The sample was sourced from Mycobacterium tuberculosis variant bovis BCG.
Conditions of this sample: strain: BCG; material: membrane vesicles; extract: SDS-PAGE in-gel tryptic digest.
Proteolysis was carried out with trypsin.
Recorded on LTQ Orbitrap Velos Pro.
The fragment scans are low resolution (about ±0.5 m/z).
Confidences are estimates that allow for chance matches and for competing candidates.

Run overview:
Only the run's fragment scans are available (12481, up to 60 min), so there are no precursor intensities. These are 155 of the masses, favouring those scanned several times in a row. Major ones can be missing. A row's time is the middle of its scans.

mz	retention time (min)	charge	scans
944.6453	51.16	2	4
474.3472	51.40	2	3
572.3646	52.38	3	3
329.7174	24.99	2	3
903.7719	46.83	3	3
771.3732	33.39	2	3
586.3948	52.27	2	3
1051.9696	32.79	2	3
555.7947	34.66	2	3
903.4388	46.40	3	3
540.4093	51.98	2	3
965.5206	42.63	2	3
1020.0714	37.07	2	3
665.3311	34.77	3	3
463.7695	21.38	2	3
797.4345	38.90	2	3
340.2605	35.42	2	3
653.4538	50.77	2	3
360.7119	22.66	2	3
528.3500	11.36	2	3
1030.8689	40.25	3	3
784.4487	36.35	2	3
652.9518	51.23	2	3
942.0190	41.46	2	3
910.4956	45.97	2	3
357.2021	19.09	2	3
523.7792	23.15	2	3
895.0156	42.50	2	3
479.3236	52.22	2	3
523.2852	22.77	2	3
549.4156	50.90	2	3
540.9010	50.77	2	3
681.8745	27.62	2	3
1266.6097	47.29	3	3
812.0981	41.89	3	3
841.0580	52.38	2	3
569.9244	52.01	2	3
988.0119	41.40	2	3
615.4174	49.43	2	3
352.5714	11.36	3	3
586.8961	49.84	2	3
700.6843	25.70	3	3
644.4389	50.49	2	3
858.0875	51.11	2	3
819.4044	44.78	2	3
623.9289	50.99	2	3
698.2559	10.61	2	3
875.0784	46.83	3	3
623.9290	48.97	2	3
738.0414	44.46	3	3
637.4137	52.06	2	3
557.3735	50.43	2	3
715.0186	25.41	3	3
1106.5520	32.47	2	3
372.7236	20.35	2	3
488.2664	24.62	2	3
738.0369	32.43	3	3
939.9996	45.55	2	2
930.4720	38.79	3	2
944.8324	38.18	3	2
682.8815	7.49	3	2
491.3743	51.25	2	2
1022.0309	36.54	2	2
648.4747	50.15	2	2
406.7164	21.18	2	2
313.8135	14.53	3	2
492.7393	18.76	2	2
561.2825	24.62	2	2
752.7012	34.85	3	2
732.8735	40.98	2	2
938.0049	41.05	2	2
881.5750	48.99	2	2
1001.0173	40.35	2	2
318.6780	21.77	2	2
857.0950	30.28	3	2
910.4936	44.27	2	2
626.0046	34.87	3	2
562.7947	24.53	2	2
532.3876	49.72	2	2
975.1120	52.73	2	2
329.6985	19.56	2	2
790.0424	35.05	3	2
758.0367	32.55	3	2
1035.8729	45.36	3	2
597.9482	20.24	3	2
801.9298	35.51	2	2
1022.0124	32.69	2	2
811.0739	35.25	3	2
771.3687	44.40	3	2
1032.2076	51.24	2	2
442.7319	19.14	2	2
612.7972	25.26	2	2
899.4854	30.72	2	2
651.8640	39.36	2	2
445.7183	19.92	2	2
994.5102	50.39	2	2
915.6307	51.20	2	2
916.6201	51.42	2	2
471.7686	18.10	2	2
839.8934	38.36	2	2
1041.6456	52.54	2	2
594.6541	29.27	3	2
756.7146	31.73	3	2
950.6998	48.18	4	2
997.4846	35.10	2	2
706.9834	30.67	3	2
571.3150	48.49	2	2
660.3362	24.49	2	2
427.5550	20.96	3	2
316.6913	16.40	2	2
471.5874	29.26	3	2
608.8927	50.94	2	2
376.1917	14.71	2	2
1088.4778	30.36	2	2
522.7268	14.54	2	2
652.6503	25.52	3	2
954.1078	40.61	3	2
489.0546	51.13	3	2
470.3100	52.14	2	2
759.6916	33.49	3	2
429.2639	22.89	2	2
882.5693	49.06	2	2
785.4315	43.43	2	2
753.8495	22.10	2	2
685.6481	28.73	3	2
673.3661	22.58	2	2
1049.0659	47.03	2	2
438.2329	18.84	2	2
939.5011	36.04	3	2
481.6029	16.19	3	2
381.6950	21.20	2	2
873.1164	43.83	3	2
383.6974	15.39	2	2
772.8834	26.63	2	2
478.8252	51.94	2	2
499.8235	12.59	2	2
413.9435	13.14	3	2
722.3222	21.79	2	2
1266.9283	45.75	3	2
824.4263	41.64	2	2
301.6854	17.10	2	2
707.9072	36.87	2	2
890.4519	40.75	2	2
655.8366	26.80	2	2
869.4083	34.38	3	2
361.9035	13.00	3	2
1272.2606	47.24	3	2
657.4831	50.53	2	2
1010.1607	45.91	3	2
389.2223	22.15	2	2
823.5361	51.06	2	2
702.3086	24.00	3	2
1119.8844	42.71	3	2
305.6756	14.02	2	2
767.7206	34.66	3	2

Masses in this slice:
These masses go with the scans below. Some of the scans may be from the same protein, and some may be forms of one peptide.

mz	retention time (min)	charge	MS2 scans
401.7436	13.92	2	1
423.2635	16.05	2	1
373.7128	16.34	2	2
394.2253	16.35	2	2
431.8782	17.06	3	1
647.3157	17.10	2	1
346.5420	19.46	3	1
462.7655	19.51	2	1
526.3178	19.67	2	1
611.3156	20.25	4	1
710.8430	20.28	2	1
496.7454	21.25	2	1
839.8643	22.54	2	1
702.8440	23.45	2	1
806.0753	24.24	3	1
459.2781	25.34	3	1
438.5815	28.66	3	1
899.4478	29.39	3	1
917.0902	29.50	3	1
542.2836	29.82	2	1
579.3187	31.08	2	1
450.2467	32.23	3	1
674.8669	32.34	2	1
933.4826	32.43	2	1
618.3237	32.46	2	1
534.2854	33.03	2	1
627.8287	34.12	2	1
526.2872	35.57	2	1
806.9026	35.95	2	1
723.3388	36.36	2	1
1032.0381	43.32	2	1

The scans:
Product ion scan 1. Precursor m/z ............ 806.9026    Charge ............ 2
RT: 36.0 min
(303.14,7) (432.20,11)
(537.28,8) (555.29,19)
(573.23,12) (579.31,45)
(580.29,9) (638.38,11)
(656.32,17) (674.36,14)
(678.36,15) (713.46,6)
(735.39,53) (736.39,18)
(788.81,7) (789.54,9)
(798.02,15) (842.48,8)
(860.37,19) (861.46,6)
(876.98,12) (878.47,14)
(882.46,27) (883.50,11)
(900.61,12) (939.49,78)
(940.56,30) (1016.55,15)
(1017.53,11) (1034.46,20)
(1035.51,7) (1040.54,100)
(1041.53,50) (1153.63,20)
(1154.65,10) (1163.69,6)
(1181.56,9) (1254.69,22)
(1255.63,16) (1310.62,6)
Identified fragments:
m/z 303.14: y2
m/z 432.20: y3
m/z 555.29: b6-H2O
m/z 573.23: b6
m/z 579.31: y4
m/z 580.29: y4 13C
m/z 656.32: b7-H2O
m/z 674.36: b7
m/z 678.36: y5
m/z 713.46: b8-H2O
m/z 735.39: y6
m/z 736.39: y6 13C
m/z 798.02: prec-H2O^2
m/z 860.37: b9-H2O
m/z 878.47: b9
m/z 882.46: y7
m/z 883.50: y7 13C
m/z 939.49: y8
m/z 940.56: y8 13C
m/z 1016.55: b11-H2O
m/z 1017.53: b11-H2O 13C
m/z 1034.46: b11
m/z 1035.51: b11 13C
m/z 1040.54: y9
m/z 1041.53: y9 13C
m/z 1153.63: y10
m/z 1154.65: y10 13C
m/z 1163.69: b12-H2O
m/z 1181.56: b12
m/z 1254.69: y11
m/z 1255.63: y11 13C
m/z 1310.62: b13
ID: GDSVTITGFGVFEQR [0.99]

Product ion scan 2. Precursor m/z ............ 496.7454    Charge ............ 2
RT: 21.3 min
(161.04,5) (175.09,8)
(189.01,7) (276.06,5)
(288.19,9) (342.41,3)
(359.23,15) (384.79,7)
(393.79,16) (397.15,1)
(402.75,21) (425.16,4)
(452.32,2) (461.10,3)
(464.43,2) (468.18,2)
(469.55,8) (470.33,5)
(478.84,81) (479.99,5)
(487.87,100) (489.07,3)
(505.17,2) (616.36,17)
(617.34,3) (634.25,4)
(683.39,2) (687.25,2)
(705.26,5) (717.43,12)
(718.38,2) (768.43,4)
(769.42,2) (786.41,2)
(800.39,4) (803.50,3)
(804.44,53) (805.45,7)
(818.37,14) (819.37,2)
Identified fragments:
m/z 161.04: a2
m/z 175.09: y1
m/z 189.01: b2
m/z 276.06: b3
m/z 288.19: y2
m/z 359.23: y3
m/z 393.79: y7-H2O^2
m/z 402.75: y7^2
m/z 468.18: y8^2
m/z 487.87: prec-H2O^2
m/z 505.17: b5
m/z 616.36: y5
m/z 634.25: b6
m/z 687.25: b7-H2O
m/z 705.26: b7
m/z 717.43: y6
m/z 718.38: y6 13C
m/z 786.41: y7-H2O
m/z 800.39: b8-H2O
m/z 804.44: y7
m/z 805.45: y7 13C
m/z 818.37: b8
m/z 819.37: b8 13C
ID: GMSTQEAIR [0.99]

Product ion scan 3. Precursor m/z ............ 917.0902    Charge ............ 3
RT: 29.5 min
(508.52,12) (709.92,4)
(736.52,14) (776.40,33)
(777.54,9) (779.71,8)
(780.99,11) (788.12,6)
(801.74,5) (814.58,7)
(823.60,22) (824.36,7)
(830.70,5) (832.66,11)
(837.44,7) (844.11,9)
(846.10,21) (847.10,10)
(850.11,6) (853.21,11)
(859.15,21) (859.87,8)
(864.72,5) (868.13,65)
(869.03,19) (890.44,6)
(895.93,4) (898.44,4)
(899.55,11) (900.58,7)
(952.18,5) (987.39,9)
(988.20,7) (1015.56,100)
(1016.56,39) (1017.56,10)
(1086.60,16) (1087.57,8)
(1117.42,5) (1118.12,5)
Identified fragments:
m/z 508.52: y11^2
m/z 776.40: y8
m/z 777.54: y8 13C
m/z 823.60: b17-H2O^2
m/z 832.66: b17^2
m/z 859.15: b18-H2O^2
m/z 868.13: b18^2
m/z 952.18: b20^2
m/z 987.39: b21^2
m/z 1015.56: y11
m/z 1016.56: y11 13C
m/z 1086.60: y12
m/z 1087.57: y12 13C
ID: SSPASSPELTPALEATAAPAAPSGASTTR with an iron(III) ion in place of three protons (+52.911 Da); the site is not settled [0.40]

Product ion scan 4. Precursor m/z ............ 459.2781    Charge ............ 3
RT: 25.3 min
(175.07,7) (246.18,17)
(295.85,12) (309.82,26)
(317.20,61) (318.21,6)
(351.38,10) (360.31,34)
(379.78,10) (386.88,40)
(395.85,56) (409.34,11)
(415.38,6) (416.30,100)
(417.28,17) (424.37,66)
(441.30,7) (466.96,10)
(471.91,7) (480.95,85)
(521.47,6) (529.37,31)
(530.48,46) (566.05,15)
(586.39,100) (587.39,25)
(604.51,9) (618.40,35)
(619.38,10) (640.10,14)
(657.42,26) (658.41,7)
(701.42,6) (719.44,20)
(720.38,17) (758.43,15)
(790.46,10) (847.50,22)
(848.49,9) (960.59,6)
Identified fragments:
m/z 175.07: y1
m/z 246.18: y2
m/z 309.82: b6^2
m/z 317.20: y3
m/z 351.38: b7-H2O^2
m/z 360.31: b7^2
m/z 379.78: y8^2
m/z 386.88: b8-H2O^2
m/z 395.85: b8^2
m/z 415.38: b9-H2O^2
m/z 416.30: y4
m/z 417.28: y4 13C
m/z 424.37: b9^2
m/z 471.91: b10-H2O^2
m/z 480.95: b10^2
m/z 521.47: b11-H2O^2
m/z 529.37: y5
m/z 530.48: b11^2
m/z 566.05: b12^2
m/z 586.39: y6
m/z 587.39: y6 13C
m/z 604.51: y12^2
m/z 618.40: b6
m/z 619.38: b6 13C
m/z 640.10: y13^2
m/z 657.42: y7
m/z 658.41: y7 13C
m/z 701.42: b7-H2O
m/z 719.44: b7
m/z 758.43: y8
m/z 790.46: b8
m/z 847.50: b9
m/z 848.49: b9 13C
m/z 960.59: b10
ID: PARPPVTAGLVAAR [0.99]

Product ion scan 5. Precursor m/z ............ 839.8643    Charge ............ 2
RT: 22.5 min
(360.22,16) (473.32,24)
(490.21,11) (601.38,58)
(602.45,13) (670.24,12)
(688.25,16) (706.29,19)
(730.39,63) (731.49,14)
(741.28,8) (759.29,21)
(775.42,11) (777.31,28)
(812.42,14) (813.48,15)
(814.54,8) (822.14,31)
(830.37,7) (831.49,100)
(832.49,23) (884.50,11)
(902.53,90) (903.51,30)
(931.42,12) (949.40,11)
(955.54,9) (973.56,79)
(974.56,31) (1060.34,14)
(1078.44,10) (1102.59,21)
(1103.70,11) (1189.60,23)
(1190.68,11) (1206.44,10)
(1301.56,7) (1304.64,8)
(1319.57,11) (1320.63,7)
Identified fragments:
m/z 360.22: y3
m/z 473.32: y4
m/z 490.21: b5
m/z 601.38: y5
m/z 602.45: y5 13C
m/z 688.25: b7-H2O
m/z 706.29: b7
m/z 730.39: y6
m/z 731.49: y6 13C
m/z 759.29: b8-H2O
m/z 777.31: b8
m/z 813.48: y7-H2O
m/z 830.37: b9-H2O
m/z 831.49: y7
m/z 832.49: y7 13C
m/z 884.50: y8-H2O
m/z 902.53: y8
m/z 903.51: y8 13C
m/z 931.42: b10-H2O
m/z 949.40: b10
m/z 955.54: y9-H2O
m/z 973.56: y9
m/z 974.56: y9 13C
m/z 1060.34: b11-H2O
m/z 1078.44: b11
m/z 1102.59: y10
m/z 1103.70: y10 13C
m/z 1189.60: y11
m/z 1190.68: y11 13C
m/z 1206.44: b12
m/z 1301.56: b13-H2O
m/z 1304.64: y12
m/z 1319.57: b13
m/z 1320.63: b13 13C
ID: SDGDDSEAATEQLNAR [0.99]

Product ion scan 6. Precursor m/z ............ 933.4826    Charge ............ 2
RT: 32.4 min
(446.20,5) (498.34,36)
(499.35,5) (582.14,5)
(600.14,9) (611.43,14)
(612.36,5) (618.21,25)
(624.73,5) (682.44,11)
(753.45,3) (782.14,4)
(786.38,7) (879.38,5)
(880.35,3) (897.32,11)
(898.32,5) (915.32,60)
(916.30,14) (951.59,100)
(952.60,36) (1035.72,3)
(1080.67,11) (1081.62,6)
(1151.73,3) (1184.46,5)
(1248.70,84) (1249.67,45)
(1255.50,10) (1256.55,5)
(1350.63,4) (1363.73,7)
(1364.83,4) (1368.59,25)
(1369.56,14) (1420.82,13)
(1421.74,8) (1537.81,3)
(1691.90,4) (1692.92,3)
Identified fragments:
m/z 446.20: b5
m/z 498.34: y4
m/z 499.35: y4 13C
m/z 600.14: b7-H2O
m/z 611.43: y5
m/z 612.36: y5 13C
m/z 618.21: b7
m/z 624.73: y12^2
m/z 682.44: y6
m/z 753.45: y7
m/z 782.14: y16^2
m/z 786.38: b9
m/z 897.32: b10-H2O
m/z 898.32: b10-H2O 13C
m/z 915.32: b10
m/z 916.30: b10 13C
m/z 951.59: y9
m/z 952.60: y9 13C
m/z 1080.67: y10
m/z 1081.62: y10 13C
m/z 1151.73: y11
m/z 1184.46: b13
m/z 1248.70: y12
m/z 1249.67: y12 13C
m/z 1255.50: b14
m/z 1256.55: b14 13C
m/z 1350.63: b15-H2O
m/z 1363.73: y13
m/z 1364.83: y13 13C
m/z 1368.59: b15
m/z 1369.56: b15 13C
m/z 1420.82: y14
m/z 1421.74: y14 13C
m/z 1691.90: b18
m/z 1692.92: b18 13C
ID: STDAAGDPAEPTAALPIIR [0.99]

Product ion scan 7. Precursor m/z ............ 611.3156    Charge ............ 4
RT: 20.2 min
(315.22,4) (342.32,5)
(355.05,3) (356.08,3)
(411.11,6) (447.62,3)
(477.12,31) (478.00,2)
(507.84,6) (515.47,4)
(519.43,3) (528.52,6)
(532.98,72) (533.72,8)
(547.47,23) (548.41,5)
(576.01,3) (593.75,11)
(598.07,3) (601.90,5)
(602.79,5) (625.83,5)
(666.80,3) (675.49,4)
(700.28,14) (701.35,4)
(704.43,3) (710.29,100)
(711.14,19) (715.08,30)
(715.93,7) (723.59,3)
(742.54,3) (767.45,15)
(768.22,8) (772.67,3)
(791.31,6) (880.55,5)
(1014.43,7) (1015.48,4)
Identified fragments:
m/z 315.22: b4
m/z 477.12: y13^3
m/z 507.84: b10^2
m/z 547.47: y10^2 or b11-H2O^2
m/z 593.75: y16^3
m/z 675.49: b13^2
m/z 710.29: y19^3
m/z 715.08: y13^2
m/z 767.45: y21^3
m/z 772.67: y14^2
m/z 1014.43: b10
m/z 1015.48: b10 13C
ID: AAGDPRPPHDPTHPLAESPRPAR [0.99]

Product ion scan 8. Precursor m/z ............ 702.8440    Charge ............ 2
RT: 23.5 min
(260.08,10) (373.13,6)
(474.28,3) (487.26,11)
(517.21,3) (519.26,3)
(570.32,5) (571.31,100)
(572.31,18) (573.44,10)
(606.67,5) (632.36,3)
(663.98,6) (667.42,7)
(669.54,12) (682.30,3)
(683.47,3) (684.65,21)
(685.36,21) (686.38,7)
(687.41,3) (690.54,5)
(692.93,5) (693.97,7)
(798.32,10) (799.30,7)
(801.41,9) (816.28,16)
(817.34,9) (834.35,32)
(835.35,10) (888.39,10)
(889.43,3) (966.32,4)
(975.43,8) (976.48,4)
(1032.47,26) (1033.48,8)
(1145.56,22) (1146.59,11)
Identified fragments:
m/z 260.08: b2
m/z 373.13: b3
m/z 474.28: y4
m/z 517.21: b5
m/z 571.31: y5
m/z 572.31: y5 13C
m/z 682.30: y6-H2O
m/z 693.97: prec-H2O^2
m/z 801.41: y7
m/z 816.28: b8-H2O
m/z 834.35: b8
m/z 835.35: b8 13C
m/z 888.39: y8
m/z 889.43: y8 13C
m/z 975.43: y9
m/z 976.48: y9 13C
m/z 1032.47: y10
m/z 1033.48: y10 13C
m/z 1145.56: y11
m/z 1146.59: y11 13C
ID: MQIGSSTEPPTTR [0.99]

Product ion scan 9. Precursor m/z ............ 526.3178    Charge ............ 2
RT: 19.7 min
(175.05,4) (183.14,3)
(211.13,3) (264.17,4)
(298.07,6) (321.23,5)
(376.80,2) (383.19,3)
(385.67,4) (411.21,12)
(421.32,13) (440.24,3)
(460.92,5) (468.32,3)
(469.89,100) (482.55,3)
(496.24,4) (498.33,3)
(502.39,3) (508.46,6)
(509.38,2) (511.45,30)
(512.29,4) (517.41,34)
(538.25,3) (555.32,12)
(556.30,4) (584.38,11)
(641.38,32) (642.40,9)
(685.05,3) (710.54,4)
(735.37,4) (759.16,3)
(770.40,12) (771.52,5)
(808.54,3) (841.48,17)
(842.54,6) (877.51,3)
Identified fragments:
m/z 175.05: y1
m/z 183.14: a2
m/z 211.13: b2
m/z 264.17: b3-H2O
m/z 321.23: y6^2
m/z 383.19: a4
m/z 385.67: y7^2
m/z 411.21: b4
m/z 421.32: y8^2
m/z 440.24: a5
m/z 468.32: b5
m/z 469.89: y9^2
m/z 517.41: prec-H2O^2
m/z 584.38: y5
m/z 641.38: y6
m/z 642.40: y6 13C
m/z 735.37: b8
m/z 770.40: y7
m/z 771.52: y7 13C
m/z 841.48: y8
m/z 842.54: y8 13C
m/z 877.51: b9
ID: LPAEGPAVK[Methyl]R [0.90]

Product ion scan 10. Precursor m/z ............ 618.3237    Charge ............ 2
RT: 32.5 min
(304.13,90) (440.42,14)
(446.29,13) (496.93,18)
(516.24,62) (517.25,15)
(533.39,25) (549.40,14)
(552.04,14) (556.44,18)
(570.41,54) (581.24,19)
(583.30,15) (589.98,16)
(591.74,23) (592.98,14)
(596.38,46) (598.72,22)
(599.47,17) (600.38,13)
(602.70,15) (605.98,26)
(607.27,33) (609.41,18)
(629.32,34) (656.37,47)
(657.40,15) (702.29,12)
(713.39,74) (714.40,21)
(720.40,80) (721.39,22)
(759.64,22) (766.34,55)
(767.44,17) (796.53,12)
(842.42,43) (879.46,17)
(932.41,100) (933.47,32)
Identified fragments:
m/z 304.13: y2
m/z 440.42: y7^2
m/z 516.24: y4
m/z 517.25: y4 13C
m/z 533.39: y9^2
m/z 589.98: y10^2
m/z 607.27: b6
m/z 609.41: prec-H2O^2
m/z 629.32: y5
m/z 702.29: b7-H2O
m/z 720.40: b7
m/z 721.39: b7 13C
m/z 766.34: y6
m/z 767.44: y6 13C
m/z 879.46: y7
m/z 932.41: b9
m/z 933.47: b9 13C
ID: GLGEIHLPDER [0.99]

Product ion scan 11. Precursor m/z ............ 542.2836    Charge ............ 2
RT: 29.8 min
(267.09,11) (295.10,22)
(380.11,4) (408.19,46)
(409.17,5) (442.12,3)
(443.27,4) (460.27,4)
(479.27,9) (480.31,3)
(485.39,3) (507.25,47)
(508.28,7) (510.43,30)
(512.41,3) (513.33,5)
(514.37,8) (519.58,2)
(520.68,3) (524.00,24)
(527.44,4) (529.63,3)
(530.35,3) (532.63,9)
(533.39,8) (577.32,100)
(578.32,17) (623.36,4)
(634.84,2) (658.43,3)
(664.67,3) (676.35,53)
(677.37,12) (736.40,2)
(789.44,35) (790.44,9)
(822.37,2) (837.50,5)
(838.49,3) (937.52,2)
Identified fragments:
m/z 267.09: a2
m/z 295.10: b2
m/z 380.11: a3
m/z 408.19: b3
m/z 409.17: b3 13C
m/z 479.27: a4
m/z 507.25: b4
m/z 508.28: b4 13C
m/z 577.32: y5
m/z 578.32: y5 13C
m/z 658.43: y6-H2O
m/z 676.35: y6
m/z 677.37: y6 13C
m/z 789.44: y7
m/z 790.44: b7
m/z 937.52: b8
ID: M[Oxidation]FLVPSVM[Oxidation]K [0.99]

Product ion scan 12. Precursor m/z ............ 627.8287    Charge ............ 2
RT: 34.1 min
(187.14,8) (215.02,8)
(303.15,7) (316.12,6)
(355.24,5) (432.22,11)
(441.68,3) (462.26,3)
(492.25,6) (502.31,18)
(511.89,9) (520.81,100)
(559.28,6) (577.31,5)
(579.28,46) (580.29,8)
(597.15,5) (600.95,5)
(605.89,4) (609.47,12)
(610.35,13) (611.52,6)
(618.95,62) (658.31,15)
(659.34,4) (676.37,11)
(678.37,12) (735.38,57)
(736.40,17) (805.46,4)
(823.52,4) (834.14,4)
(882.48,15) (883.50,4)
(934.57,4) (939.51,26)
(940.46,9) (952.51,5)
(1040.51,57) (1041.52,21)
Relative to scan 1, this peptide measures about 358.15 Da lighter. Recurring here: scan 1's y2, y3, y4, y5, y6, y7, y8 and y9. Moved by the same mass: that scan's b6 to 215.02 (b2 here), b7 to 316.12 (b3 here), b11 to 676.37 (b7 here), b12 to 823.52 (b8 here), b13 to 952.51 (b9 here).
Identified fragments:
m/z 187.14: a2
m/z 215.02: b2
m/z 303.15: y2
m/z 316.12: b3
m/z 355.24: b4-H2O
m/z 432.22: y3
m/z 441.68: y7^2
m/z 492.25: a5
m/z 502.31: b5-H2O
m/z 511.89: y9-H2O^2
m/z 520.81: y9^2
m/z 559.28: b6-H2O
m/z 577.31: b6
m/z 579.28: y4
m/z 580.29: y4 13C
m/z 618.95: prec-H2O^2
m/z 658.31: b7-H2O
m/z 659.34: b7-H2O 13C
m/z 676.37: b7
m/z 678.37: y5
m/z 735.38: y6
m/z 736.40: y6 13C
m/z 805.46: b8-H2O
m/z 823.52: b8
m/z 882.48: y7
m/z 883.50: y7 13C
m/z 934.57: b9-H2O
m/z 939.51: y8
m/z 940.46: y8 13C
m/z 952.51: b9
m/z 1040.51: y9
m/z 1041.52: y9 13C
ID: TITGFGVFEQR [0.99]

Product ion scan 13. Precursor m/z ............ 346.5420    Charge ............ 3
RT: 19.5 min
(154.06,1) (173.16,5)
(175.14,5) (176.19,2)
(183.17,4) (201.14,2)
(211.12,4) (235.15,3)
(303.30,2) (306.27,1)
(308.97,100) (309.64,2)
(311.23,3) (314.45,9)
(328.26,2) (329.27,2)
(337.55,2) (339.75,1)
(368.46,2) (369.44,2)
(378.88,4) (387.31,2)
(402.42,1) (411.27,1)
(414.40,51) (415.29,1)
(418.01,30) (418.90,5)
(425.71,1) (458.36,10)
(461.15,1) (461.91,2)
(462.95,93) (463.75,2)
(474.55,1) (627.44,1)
Against scan 9, this peptide measures about 14.02 Da lighter. The peaks in common include scan 9's b2 and y1. Shifted by that mass, divided by the ion's charge: scan 9's y6^2 to 314.45, y7^2 to 378.88, y8^2 to 414.40, y9^2 to 462.95.
Identified fragments:
m/z 175.14: y1
m/z 183.17: a2
m/z 211.12: b2
m/z 308.97: y9^3
m/z 309.64: b7-H2O^2
m/z 314.45: y6^2
m/z 378.88: y7^2
m/z 414.40: y8^2
m/z 462.95: y9^2
ID: LPAEGPAVKR [0.99]

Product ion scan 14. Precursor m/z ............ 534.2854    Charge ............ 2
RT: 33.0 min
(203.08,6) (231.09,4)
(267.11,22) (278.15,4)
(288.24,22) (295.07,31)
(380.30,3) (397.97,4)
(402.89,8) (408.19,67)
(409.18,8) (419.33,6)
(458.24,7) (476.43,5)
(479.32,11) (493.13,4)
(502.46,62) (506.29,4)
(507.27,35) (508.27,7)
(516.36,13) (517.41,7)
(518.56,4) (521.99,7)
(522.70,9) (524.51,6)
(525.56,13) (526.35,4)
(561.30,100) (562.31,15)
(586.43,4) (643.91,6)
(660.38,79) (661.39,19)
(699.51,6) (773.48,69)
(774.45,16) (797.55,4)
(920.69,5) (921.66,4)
Compared with scan 11, the neutral mass is about 16.00 Da lighter. Shared peaks include scan 11's b2, b3 and b4. Shifted by that mass: that scan's y5 to 561.30, y6 to 660.38, y7 to 773.48.
Identified fragments:
m/z 267.11: a2
m/z 278.15: y2
m/z 295.07: b2
m/z 380.30: a3
m/z 408.19: b3
m/z 409.18: b3 13C
m/z 479.32: a4
m/z 507.27: b4
m/z 508.27: b4 13C
m/z 525.56: prec-H2O^2
m/z 561.30: y5
m/z 562.31: y5 13C
m/z 586.43: b5-H2O
m/z 660.38: y6
m/z 661.39: y6 13C
m/z 773.48: y7
m/z 774.45: y7 13C
ID: M[Oxidation]FLVPSVMK [0.99]

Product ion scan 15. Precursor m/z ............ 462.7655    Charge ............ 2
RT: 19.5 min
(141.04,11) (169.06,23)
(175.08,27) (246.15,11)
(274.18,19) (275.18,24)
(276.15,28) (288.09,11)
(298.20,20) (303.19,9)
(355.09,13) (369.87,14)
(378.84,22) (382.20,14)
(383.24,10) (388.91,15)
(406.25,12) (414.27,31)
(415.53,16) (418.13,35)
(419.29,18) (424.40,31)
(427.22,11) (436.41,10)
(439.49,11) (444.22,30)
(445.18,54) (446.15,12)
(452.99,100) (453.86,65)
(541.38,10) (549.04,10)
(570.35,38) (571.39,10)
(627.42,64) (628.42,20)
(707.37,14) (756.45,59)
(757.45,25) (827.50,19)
Relative to scan 13, the neutral mass is about 113.09 Da lighter. Recurring here: scan 13's y1, y7^2 and y8^2.
Identified fragments:
m/z 141.04: a2
m/z 169.06: b2
m/z 175.08: y1
m/z 298.20: b3
m/z 303.19: y2
m/z 355.09: b4
m/z 378.84: y7^2
m/z 414.27: y8^2
m/z 570.35: y5
m/z 571.39: y5 13C
m/z 627.42: y6
m/z 628.42: y6 13C
m/z 756.45: y7
m/z 757.45: y7 13C
m/z 827.50: y8
ID: PAEGPAVKR [0.99]

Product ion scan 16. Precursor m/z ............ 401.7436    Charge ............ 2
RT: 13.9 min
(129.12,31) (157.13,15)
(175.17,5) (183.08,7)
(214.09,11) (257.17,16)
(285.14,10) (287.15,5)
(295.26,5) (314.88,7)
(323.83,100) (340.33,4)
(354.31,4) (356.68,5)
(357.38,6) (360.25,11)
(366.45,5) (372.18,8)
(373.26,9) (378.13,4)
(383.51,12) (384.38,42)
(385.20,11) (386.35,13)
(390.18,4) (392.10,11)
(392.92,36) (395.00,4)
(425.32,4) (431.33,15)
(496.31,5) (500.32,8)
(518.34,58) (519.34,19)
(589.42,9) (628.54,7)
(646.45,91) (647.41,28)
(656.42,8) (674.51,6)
Identified fragments:
m/z 129.12: a2
m/z 157.13: b2
m/z 214.09: b3
m/z 257.17: a4
m/z 285.14: b4
m/z 295.26: y6^2
m/z 323.83: y7^2
m/z 354.31: b5-H2O
m/z 360.25: y3
m/z 372.18: b5
m/z 373.26: y8^2
m/z 392.92: prec-H2O^2
m/z 425.32: b6-H2O
m/z 431.33: y4
m/z 496.31: b7-H2O
m/z 500.32: y5-H2O
m/z 518.34: y5
m/z 519.34: y5 13C
m/z 589.42: y6
m/z 646.45: y7
m/z 647.41: y7 13C
m/z 656.42: b8
ID: GVGASAAK[Methyl]K [0.85]

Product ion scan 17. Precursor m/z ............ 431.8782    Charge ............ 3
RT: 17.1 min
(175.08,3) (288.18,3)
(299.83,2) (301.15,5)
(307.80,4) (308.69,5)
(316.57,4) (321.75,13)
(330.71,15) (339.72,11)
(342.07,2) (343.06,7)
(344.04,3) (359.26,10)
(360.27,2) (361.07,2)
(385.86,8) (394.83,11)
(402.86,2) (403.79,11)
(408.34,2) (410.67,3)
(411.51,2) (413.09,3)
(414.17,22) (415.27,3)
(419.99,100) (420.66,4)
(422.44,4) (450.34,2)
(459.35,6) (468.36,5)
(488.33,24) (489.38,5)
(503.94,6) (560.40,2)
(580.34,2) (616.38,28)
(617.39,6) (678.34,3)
Against scan 2, the neutral mass is about 301.14 Da heavier. Shared peaks include that scan's y1, y2, y3, y5 and y7^2.
Identified fragments:
m/z 175.08: y1
m/z 288.18: y2
m/z 308.69: y5^2
m/z 330.71: b6-H2O^2
m/z 339.72: b6^2
m/z 359.26: y3
m/z 360.27: y3 13C
m/z 394.83: b7-H2O^2
m/z 402.86: y7^2
m/z 403.79: b7^2
m/z 468.36: b8^2
m/z 488.33: y4
m/z 489.38: y4 13C
m/z 503.94: b9^2
m/z 616.38: y5
m/z 617.39: y5 13C
m/z 678.34: b6
ID: ERGM[Oxidation]STQEAIR [0.99]

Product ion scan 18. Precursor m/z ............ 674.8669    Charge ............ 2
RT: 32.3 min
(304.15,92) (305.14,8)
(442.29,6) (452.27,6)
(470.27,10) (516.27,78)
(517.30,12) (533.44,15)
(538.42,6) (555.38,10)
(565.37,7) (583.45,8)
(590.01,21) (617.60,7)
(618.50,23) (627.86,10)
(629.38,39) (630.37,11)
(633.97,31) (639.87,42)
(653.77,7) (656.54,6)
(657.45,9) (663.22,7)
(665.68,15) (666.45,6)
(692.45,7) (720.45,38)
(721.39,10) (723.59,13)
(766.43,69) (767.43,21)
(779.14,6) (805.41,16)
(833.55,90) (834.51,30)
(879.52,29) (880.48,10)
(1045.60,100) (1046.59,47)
Against scan 10, this peptide measures about 113.09 Da heavier. The peaks in common include that scan's y2, y4, y5, y6, y7, y9^2 and y10^2. Shifted by that mass: that scan's b6 to 720.45 (b7 here), b7 to 833.55 (b8 here), b9 to 1045.60 (b10 here).
Identified fragments:
m/z 304.15: y2
m/z 442.29: a5
m/z 452.27: b5-H2O
m/z 470.27: b5
m/z 516.27: y4
m/z 517.30: y4 13C
m/z 533.44: y9^2
m/z 555.38: a6
m/z 565.37: b6-H2O
m/z 583.45: b6
m/z 590.01: y10^2
m/z 618.50: y11^2
m/z 629.38: y5
m/z 630.37: y5 13C
m/z 692.45: a7
m/z 720.45: b7
m/z 721.39: b7 13C
m/z 766.43: y6
m/z 767.43: y6 13C
m/z 833.55: b8
m/z 834.51: b8 13C
m/z 879.52: y7
m/z 880.48: y7 13C
m/z 1045.60: b10
m/z 1046.59: b10 13C
ID: IGLGEIHLPDER [0.99]

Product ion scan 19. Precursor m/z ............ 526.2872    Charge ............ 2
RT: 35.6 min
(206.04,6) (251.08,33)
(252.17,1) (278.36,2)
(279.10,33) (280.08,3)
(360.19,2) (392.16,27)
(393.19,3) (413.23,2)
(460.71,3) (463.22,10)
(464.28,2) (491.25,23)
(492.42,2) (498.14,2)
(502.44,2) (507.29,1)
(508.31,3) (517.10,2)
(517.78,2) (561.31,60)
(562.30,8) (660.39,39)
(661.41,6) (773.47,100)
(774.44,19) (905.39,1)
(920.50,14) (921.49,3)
Relative to scan 14, the neutral mass is about 16.00 Da lighter. Recurring here: that scan's y5, y6 and y7. Shifted by that mass: that scan's b2 to 279.10, b3 to 392.16, b4 to 491.25.
Identified fragments:
m/z 251.08: a2
m/z 279.10: b2
m/z 360.19: y3-NH3
m/z 392.16: b3
m/z 393.19: b3 13C
m/z 460.71: y8^2
m/z 463.22: a4
m/z 491.25: b4
m/z 492.42: b4 13C
m/z 561.31: y5
m/z 562.30: y5 13C
m/z 660.39: y6
m/z 661.41: y6 13C
m/z 773.47: y7
m/z 774.44: b7
m/z 905.39: b8
m/z 920.50: y8
m/z 921.49: y8 13C
ID: MFLVPSVMK [0.99]

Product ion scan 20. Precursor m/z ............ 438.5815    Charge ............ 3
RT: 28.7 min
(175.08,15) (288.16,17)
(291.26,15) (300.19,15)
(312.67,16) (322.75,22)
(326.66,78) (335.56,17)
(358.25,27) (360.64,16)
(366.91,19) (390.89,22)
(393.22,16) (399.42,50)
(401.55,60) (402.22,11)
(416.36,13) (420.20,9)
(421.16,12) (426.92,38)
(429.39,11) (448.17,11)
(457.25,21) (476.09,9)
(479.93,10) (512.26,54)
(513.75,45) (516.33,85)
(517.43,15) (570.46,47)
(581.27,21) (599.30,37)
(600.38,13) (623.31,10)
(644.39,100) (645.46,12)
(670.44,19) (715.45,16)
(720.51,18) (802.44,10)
Identified fragments:
m/z 175.08: y1
m/z 288.16: y2
m/z 291.26: b7-H2O^2
m/z 300.19: b7^2 or a4
m/z 322.75: y5^2
m/z 326.66: b8-H2O^2
m/z 335.56: b8^2
m/z 358.25: y6^2
m/z 390.89: b9-H2O^2
m/z 399.42: b5 or b9^2
m/z 402.22: y7^2
m/z 457.25: b10^2
m/z 512.26: b6
m/z 513.75: b11^2
m/z 516.33: y4
m/z 517.43: y4 13C
m/z 570.46: b12^2
m/z 599.30: b7
m/z 600.38: b7 13C
m/z 644.39: y5
m/z 645.46: y5 13C
m/z 670.44: b8
m/z 715.45: y6
m/z 802.44: y7
ID: RGGGALSAQDLLR [0.99]

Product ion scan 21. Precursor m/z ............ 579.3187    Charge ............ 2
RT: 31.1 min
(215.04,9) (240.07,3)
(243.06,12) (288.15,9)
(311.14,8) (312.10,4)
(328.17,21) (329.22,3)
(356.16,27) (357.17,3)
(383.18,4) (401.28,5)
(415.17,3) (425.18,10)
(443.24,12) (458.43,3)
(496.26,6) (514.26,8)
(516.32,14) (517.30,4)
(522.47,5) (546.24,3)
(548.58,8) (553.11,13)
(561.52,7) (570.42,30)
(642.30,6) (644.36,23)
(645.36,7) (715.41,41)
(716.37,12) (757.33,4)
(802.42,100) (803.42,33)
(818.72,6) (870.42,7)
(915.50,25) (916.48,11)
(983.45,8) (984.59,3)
Relative to scan 20, this peptide measures about 156.10 Da lighter. Recurring here: that scan's y2, y4, y5, y6 and y7. Moved by the same mass: that scan's b6 to 356.16 (b5 here), b7 to 443.24 (b6 here), b8 to 514.26 (b7 here).
Identified fragments:
m/z 215.04: a4
m/z 243.06: b4
m/z 288.15: y2
m/z 328.17: a5
m/z 356.16: b5
m/z 357.17: b5 13C
m/z 383.18: y3-H2O
m/z 401.28: y3
m/z 415.17: a6
m/z 425.18: b6-H2O
m/z 443.24: b6
m/z 458.43: y8^2
m/z 496.26: b7-H2O
m/z 514.26: b7
m/z 516.32: y4
m/z 517.30: y4 13C
m/z 522.47: y10^2
m/z 570.42: prec-H2O^2
m/z 642.30: b8
m/z 644.36: y5
m/z 645.36: y5 13C
m/z 715.41: y6
m/z 716.37: y6 13C
m/z 757.33: b9
m/z 802.42: y7
m/z 803.42: y7 13C
m/z 870.42: b10
m/z 915.50: y8
m/z 916.48: y8 13C
m/z 983.45: b11
m/z 984.59: b11 13C
ID: GGGALSAQDLLR [0.99]

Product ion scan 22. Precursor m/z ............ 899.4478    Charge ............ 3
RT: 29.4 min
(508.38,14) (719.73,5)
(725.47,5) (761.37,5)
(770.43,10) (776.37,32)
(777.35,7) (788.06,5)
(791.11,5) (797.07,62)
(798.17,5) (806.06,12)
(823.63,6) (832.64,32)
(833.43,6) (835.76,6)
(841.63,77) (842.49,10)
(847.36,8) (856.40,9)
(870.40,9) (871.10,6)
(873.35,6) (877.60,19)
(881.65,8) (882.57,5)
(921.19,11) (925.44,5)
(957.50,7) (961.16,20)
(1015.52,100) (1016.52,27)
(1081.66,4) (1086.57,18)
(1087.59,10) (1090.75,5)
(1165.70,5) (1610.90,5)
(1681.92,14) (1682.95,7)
Identified fragments:
m/z 508.38: y11^2
m/z 719.73: b15^2
m/z 761.37: b16-H2O^2
m/z 770.43: b16^2
m/z 776.37: y8
m/z 797.07: b17-H2O^2
m/z 806.06: b17^2
m/z 832.64: b18-H2O^2
m/z 841.63: b18^2
m/z 847.36: y9
m/z 856.40: b9
m/z 870.40: y19^2
m/z 921.19: y20^2
m/z 925.44: b20^2
m/z 957.50: b10
m/z 961.16: b21^2
m/z 1015.52: y11
m/z 1016.52: y11 13C
m/z 1086.57: y12
m/z 1087.59: y12 13C
m/z 1090.75: y23^2
m/z 1610.90: b17
m/z 1681.92: b18
m/z 1682.95: b18 13C
ID: SSPASSPELTPALEATAAPAAPSGASTTR [0.90]

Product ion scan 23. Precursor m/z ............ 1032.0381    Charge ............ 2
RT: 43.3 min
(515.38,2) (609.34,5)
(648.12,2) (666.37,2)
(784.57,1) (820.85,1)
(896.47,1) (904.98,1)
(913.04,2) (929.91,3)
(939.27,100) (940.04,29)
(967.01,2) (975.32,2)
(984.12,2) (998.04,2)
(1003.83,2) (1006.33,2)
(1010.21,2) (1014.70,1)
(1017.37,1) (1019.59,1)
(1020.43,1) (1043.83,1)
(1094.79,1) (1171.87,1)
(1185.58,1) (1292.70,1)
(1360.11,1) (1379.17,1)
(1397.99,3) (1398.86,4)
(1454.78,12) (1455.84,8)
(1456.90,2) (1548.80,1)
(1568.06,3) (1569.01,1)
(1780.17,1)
Identified fragments:
m/z 515.38: y5
m/z 609.34: b6
m/z 939.27: y18^2
m/z 1397.99: y13
m/z 1454.78: y14
m/z 1455.84: y14 13C
m/z 1568.06: y15
m/z 1569.01: y15 13C
ID: DAPPDIGPEELTELALGLGR [0.90]

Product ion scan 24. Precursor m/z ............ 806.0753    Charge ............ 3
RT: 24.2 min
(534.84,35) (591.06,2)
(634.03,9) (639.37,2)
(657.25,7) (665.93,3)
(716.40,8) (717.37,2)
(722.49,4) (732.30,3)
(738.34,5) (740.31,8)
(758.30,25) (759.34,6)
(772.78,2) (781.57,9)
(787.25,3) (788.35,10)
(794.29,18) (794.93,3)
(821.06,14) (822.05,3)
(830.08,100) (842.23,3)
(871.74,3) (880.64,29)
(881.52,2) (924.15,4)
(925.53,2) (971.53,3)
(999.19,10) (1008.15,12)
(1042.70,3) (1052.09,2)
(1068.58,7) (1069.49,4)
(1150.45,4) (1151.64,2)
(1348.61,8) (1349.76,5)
Identified fragments:
m/z 534.84: y11^2
m/z 634.03: y13^2
m/z 639.37: b7-H2O
m/z 657.25: b7
m/z 665.93: b14-H2O^2
m/z 716.40: y7
m/z 717.37: y7 13C
m/z 740.31: b8-H2O
m/z 758.30: b8
m/z 759.34: b8 13C
m/z 781.57: y16^2
m/z 787.25: y8
m/z 821.06: y17-H2O^2
m/z 830.08: y17^2
m/z 880.64: y18^2
m/z 924.15: y19^2
m/z 971.53: y10
m/z 999.19: y21-H2O^2
m/z 1008.15: y21^2
m/z 1068.58: y11
m/z 1069.49: y11 13C
m/z 1150.45: b12
m/z 1151.64: b12 13C
m/z 1348.61: b14
m/z 1349.76: b14 13C
ID: SVQSPASTPPPTPTPPSAPSAGQTR [0.90]

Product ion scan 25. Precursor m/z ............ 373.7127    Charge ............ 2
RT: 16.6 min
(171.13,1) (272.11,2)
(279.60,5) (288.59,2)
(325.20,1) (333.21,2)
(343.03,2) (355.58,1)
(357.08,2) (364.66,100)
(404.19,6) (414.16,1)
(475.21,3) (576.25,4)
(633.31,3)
Identified fragments:
m/z 171.13: b2
m/z 272.11: b3
m/z 279.60: y6-H2O^2
m/z 288.59: y6^2
m/z 325.20: b4-H2O
m/z 333.21: y3
m/z 343.03: b4
m/z 364.66: prec-H2O^2
m/z 404.19: y4
m/z 414.16: b5
m/z 475.21: y5
m/z 576.25: y6
m/z 633.31: y7
ID: IGTAATGR [0.99]

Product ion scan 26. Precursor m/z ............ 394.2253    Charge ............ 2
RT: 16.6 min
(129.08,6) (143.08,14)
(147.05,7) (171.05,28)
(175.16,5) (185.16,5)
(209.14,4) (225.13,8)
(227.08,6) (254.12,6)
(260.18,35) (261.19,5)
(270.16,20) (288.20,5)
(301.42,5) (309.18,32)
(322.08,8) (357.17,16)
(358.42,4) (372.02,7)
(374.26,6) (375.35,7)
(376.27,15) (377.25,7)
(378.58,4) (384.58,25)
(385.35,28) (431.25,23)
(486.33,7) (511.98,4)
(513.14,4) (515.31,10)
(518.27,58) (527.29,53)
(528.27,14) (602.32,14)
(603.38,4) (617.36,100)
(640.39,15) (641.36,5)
Identified fragments:
m/z 143.08: a2
m/z 171.05: b2
m/z 175.16: y1
m/z 270.16: b3
m/z 309.18: y6^2
m/z 357.17: b4
m/z 374.26: y3
m/z 385.35: prec-H2O^2
m/z 431.25: y4
m/z 518.27: y5
m/z 617.36: y6
ID: AVVSGAQR [0.99]

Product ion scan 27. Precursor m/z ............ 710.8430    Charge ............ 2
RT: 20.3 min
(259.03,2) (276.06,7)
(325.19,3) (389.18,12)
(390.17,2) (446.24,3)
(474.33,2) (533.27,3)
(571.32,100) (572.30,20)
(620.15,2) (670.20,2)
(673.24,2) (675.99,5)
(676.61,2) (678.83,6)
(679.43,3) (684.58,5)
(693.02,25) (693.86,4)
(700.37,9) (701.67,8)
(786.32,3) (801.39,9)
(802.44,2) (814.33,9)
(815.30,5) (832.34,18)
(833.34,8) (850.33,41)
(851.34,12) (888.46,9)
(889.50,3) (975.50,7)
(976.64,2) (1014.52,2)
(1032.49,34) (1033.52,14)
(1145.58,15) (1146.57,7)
Against scan 8, this peptide measures about 16.00 Da heavier. The peaks in common include scan 8's y4, y5, y7, y8, y9, y10 and y11. Shifted by that mass: that scan's b2 to 276.06, b3 to 389.18, b5 to 533.27, b8 to 850.33.
Identified fragments:
m/z 259.03: b2-NH3
m/z 276.06: b2
m/z 389.18: b3
m/z 390.17: b3 13C
m/z 446.24: b4
m/z 474.33: y4
m/z 533.27: b5
m/z 571.32: y5
m/z 572.30: y5 13C
m/z 620.15: b6
m/z 700.37: y6
m/z 701.67: prec-H2O^2
m/z 801.39: y7
m/z 802.44: y7 13C
m/z 832.34: b8-H2O
m/z 850.33: b8
m/z 851.34: b8 13C
m/z 888.46: y8
m/z 889.50: y8 13C
m/z 975.50: y9
m/z 976.64: y9 13C
m/z 1014.52: y10-H2O
m/z 1032.49: y10
m/z 1033.52: y10 13C
m/z 1145.58: y11
m/z 1146.57: y11 13C
ID: M[Oxidation]QIGSSTEPPTTR [0.99]

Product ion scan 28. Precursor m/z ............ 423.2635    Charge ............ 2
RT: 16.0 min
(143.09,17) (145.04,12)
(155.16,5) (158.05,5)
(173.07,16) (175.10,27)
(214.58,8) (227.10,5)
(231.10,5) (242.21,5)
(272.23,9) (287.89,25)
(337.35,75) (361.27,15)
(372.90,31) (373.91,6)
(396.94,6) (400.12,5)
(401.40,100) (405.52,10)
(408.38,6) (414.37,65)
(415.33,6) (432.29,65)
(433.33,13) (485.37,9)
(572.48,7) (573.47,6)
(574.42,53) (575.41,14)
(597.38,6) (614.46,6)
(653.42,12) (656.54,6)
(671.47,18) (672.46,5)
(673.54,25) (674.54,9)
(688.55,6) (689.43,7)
Identified fragments:
m/z 145.04: a2
m/z 155.16: b2-H2O
m/z 158.05: y1-NH3
m/z 173.07: b2
m/z 175.10: y1
m/z 272.23: b3
m/z 287.89: y5^2
m/z 337.35: y6^2
m/z 361.27: y3
m/z 372.90: y7^2
m/z 432.29: y4
m/z 433.33: y4 13C
m/z 485.37: b5
m/z 572.48: b6
m/z 574.42: y5
m/z 575.41: y5 13C
m/z 653.42: b7-H2O
m/z 656.54: y6-NH3
m/z 671.47: b7
m/z 672.46: b7 13C
m/z 673.54: y6
m/z 674.54: y6 13C
ID: TAVK[Methyl]ASVR [0.90]

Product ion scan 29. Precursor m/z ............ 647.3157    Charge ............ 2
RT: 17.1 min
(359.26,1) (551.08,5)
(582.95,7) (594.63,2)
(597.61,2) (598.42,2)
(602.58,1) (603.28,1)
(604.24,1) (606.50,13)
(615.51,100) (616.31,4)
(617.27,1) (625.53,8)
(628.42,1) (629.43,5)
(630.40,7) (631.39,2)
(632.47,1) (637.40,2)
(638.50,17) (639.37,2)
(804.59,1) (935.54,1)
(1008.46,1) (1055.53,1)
Identified fragments:
m/z 582.95: y10^2
m/z 638.50: prec-H2O^2
ID: ERGM[Oxidation]STQEAIR [0.99]

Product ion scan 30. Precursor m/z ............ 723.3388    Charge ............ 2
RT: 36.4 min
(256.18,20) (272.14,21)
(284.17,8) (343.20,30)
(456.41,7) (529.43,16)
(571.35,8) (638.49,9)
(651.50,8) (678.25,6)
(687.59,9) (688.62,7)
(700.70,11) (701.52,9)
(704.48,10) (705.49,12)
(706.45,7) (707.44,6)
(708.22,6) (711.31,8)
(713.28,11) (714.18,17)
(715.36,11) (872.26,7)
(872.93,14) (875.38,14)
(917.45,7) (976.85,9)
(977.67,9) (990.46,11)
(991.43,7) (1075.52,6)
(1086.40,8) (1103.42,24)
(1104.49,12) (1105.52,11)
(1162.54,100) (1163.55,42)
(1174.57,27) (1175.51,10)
Identified fragments:
m/z 256.18: a2
m/z 272.14: y2
m/z 284.17: b2
m/z 343.20: y3
m/z 456.41: b4
m/z 529.43: y4
m/z 571.35: b5
m/z 638.49: y10^2
m/z 713.28: b6-H2O
m/z 714.18: prec-H2O^2
m/z 715.36: y5
m/z 875.38: y6
m/z 917.45: b7
m/z 990.46: y7
m/z 991.43: y7 13C
m/z 1075.52: a8
m/z 1086.40: b8-NH3
m/z 1103.42: b8
m/z 1104.49: b8 13C
m/z 1162.54: y9
m/z 1163.55: y9 13C
m/z 1174.57: b9
m/z 1175.51: b9 13C
ID: [Carbamidomethyl]-LLGDDC[Carbamidomethyl]WWAPR [0.85]

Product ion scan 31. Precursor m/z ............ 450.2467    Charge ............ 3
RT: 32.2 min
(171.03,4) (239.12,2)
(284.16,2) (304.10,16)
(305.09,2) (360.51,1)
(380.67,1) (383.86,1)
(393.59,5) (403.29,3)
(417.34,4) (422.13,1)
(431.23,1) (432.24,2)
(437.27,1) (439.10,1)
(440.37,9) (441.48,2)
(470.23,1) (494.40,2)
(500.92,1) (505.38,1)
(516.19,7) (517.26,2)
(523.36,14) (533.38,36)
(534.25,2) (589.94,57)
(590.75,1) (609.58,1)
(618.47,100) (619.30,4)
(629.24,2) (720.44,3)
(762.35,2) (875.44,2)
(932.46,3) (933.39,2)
Same neutral mass as scan 18, in a different charge state and at about the same time. Recurring here: that scan's b7, y2, y4, y9^2, y10^2 and y11^2.
Identified fragments:
m/z 171.03: b2
m/z 284.16: b3
m/z 304.10: y2
m/z 393.59: y10^3
m/z 417.34: b8^2
m/z 440.37: y7^2
m/z 516.19: y4
m/z 517.26: y4 13C
m/z 523.36: b10^2
m/z 533.38: y9^2
m/z 589.94: y10^2
m/z 618.47: y11^2
m/z 720.44: b7
ID: IGLGEIHLPDER [0.99]

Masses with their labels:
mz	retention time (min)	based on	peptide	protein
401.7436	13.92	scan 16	GVGASAAK[Methyl]K	hupB
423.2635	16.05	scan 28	TAVK[Methyl]ASVR	hupB
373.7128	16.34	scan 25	IGTAATGR	mmpL3
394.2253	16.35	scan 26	AVVSGAQR	hupB
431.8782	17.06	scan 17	ERGM[Oxidation]STQEAIR	mmpL3
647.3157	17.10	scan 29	ERGM[Oxidation]STQEAIR	mmpL3
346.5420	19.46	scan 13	LPAEGPAVKR	hupB
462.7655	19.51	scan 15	PAEGPAVKR	hupB
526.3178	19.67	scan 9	LPAEGPAVK[Methyl]R	hupB
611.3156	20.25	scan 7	AAGDPRPPHDPTHPLAESPRPAR	mmpL3
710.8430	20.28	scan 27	M[Oxidation]QIGSSTEPPTTR	mmpL3
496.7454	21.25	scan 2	GMSTQEAIR	mmpL3
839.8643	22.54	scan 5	SDGDDSEAATEQLNAR	mmpL3
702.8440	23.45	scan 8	MQIGSSTEPPTTR	mmpL3
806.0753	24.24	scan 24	SVQSPASTPPPTPTPPSAPSAGQTR	mmpL3
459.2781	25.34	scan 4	PARPPVTAGLVAAR	mmpL3
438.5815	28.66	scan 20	RGGGALSAQDLLR	mmpL3
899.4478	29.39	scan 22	SSPASSPELTPALEATAAPAAPSGASTTR	mmpL3
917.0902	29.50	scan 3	SSPASSPELTPALEATAAPAAPSGASTTR with an iron(III) ion in place of three protons (+52.911 Da); the site is not settled (only a guess)	mmpL3, if the peptide is right
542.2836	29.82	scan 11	M[Oxidation]FLVPSVM[Oxidation]K	mmpL3
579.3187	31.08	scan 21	GGGALSAQDLLR	mmpL3
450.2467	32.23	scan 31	IGLGEIHLPDER	mmpL3
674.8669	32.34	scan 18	IGLGEIHLPDER	mmpL3
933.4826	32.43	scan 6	STDAAGDPAEPTAALPIIR	mmpL3
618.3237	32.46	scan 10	GLGEIHLPDER	mmpL3
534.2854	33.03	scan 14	M[Oxidation]FLVPSVMK	mmpL3
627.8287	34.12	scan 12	TITGFGVFEQR	hupB
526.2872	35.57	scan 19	MFLVPSVMK	mmpL3
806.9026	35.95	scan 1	GDSVTITGFGVFEQR	hupB
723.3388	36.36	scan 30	[Carbamidomethyl]-LLGDDC[Carbamidomethyl]WWAPR	mmpL3
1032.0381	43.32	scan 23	DAPPDIGPEELTELALGLGR	plsB

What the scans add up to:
- Scans 1, 9, 12, 13, 15, 16, 26 and 28: 7 peptides of DNA-binding protein HupB (hupB, P9WMK7). These scans cover residues 41-55, 89-115 and 177-184 of its 216 residues.
- Scans 2, 4, 5, 6, 7, 8, 10, 11, 14, 17, 18, 19, 20, 21, 22, 24, 25, 27, 29, 30 and 31: 16 peptides of Trehalose monomycolate exporter MmpL3 (mmpL3, P9WJV5). These scans cover residues 654-672, 716-735, 744-755, 764-842, 849-873, 882-916 and 927-939 of its 944 residues. Scan 3 may belong here too.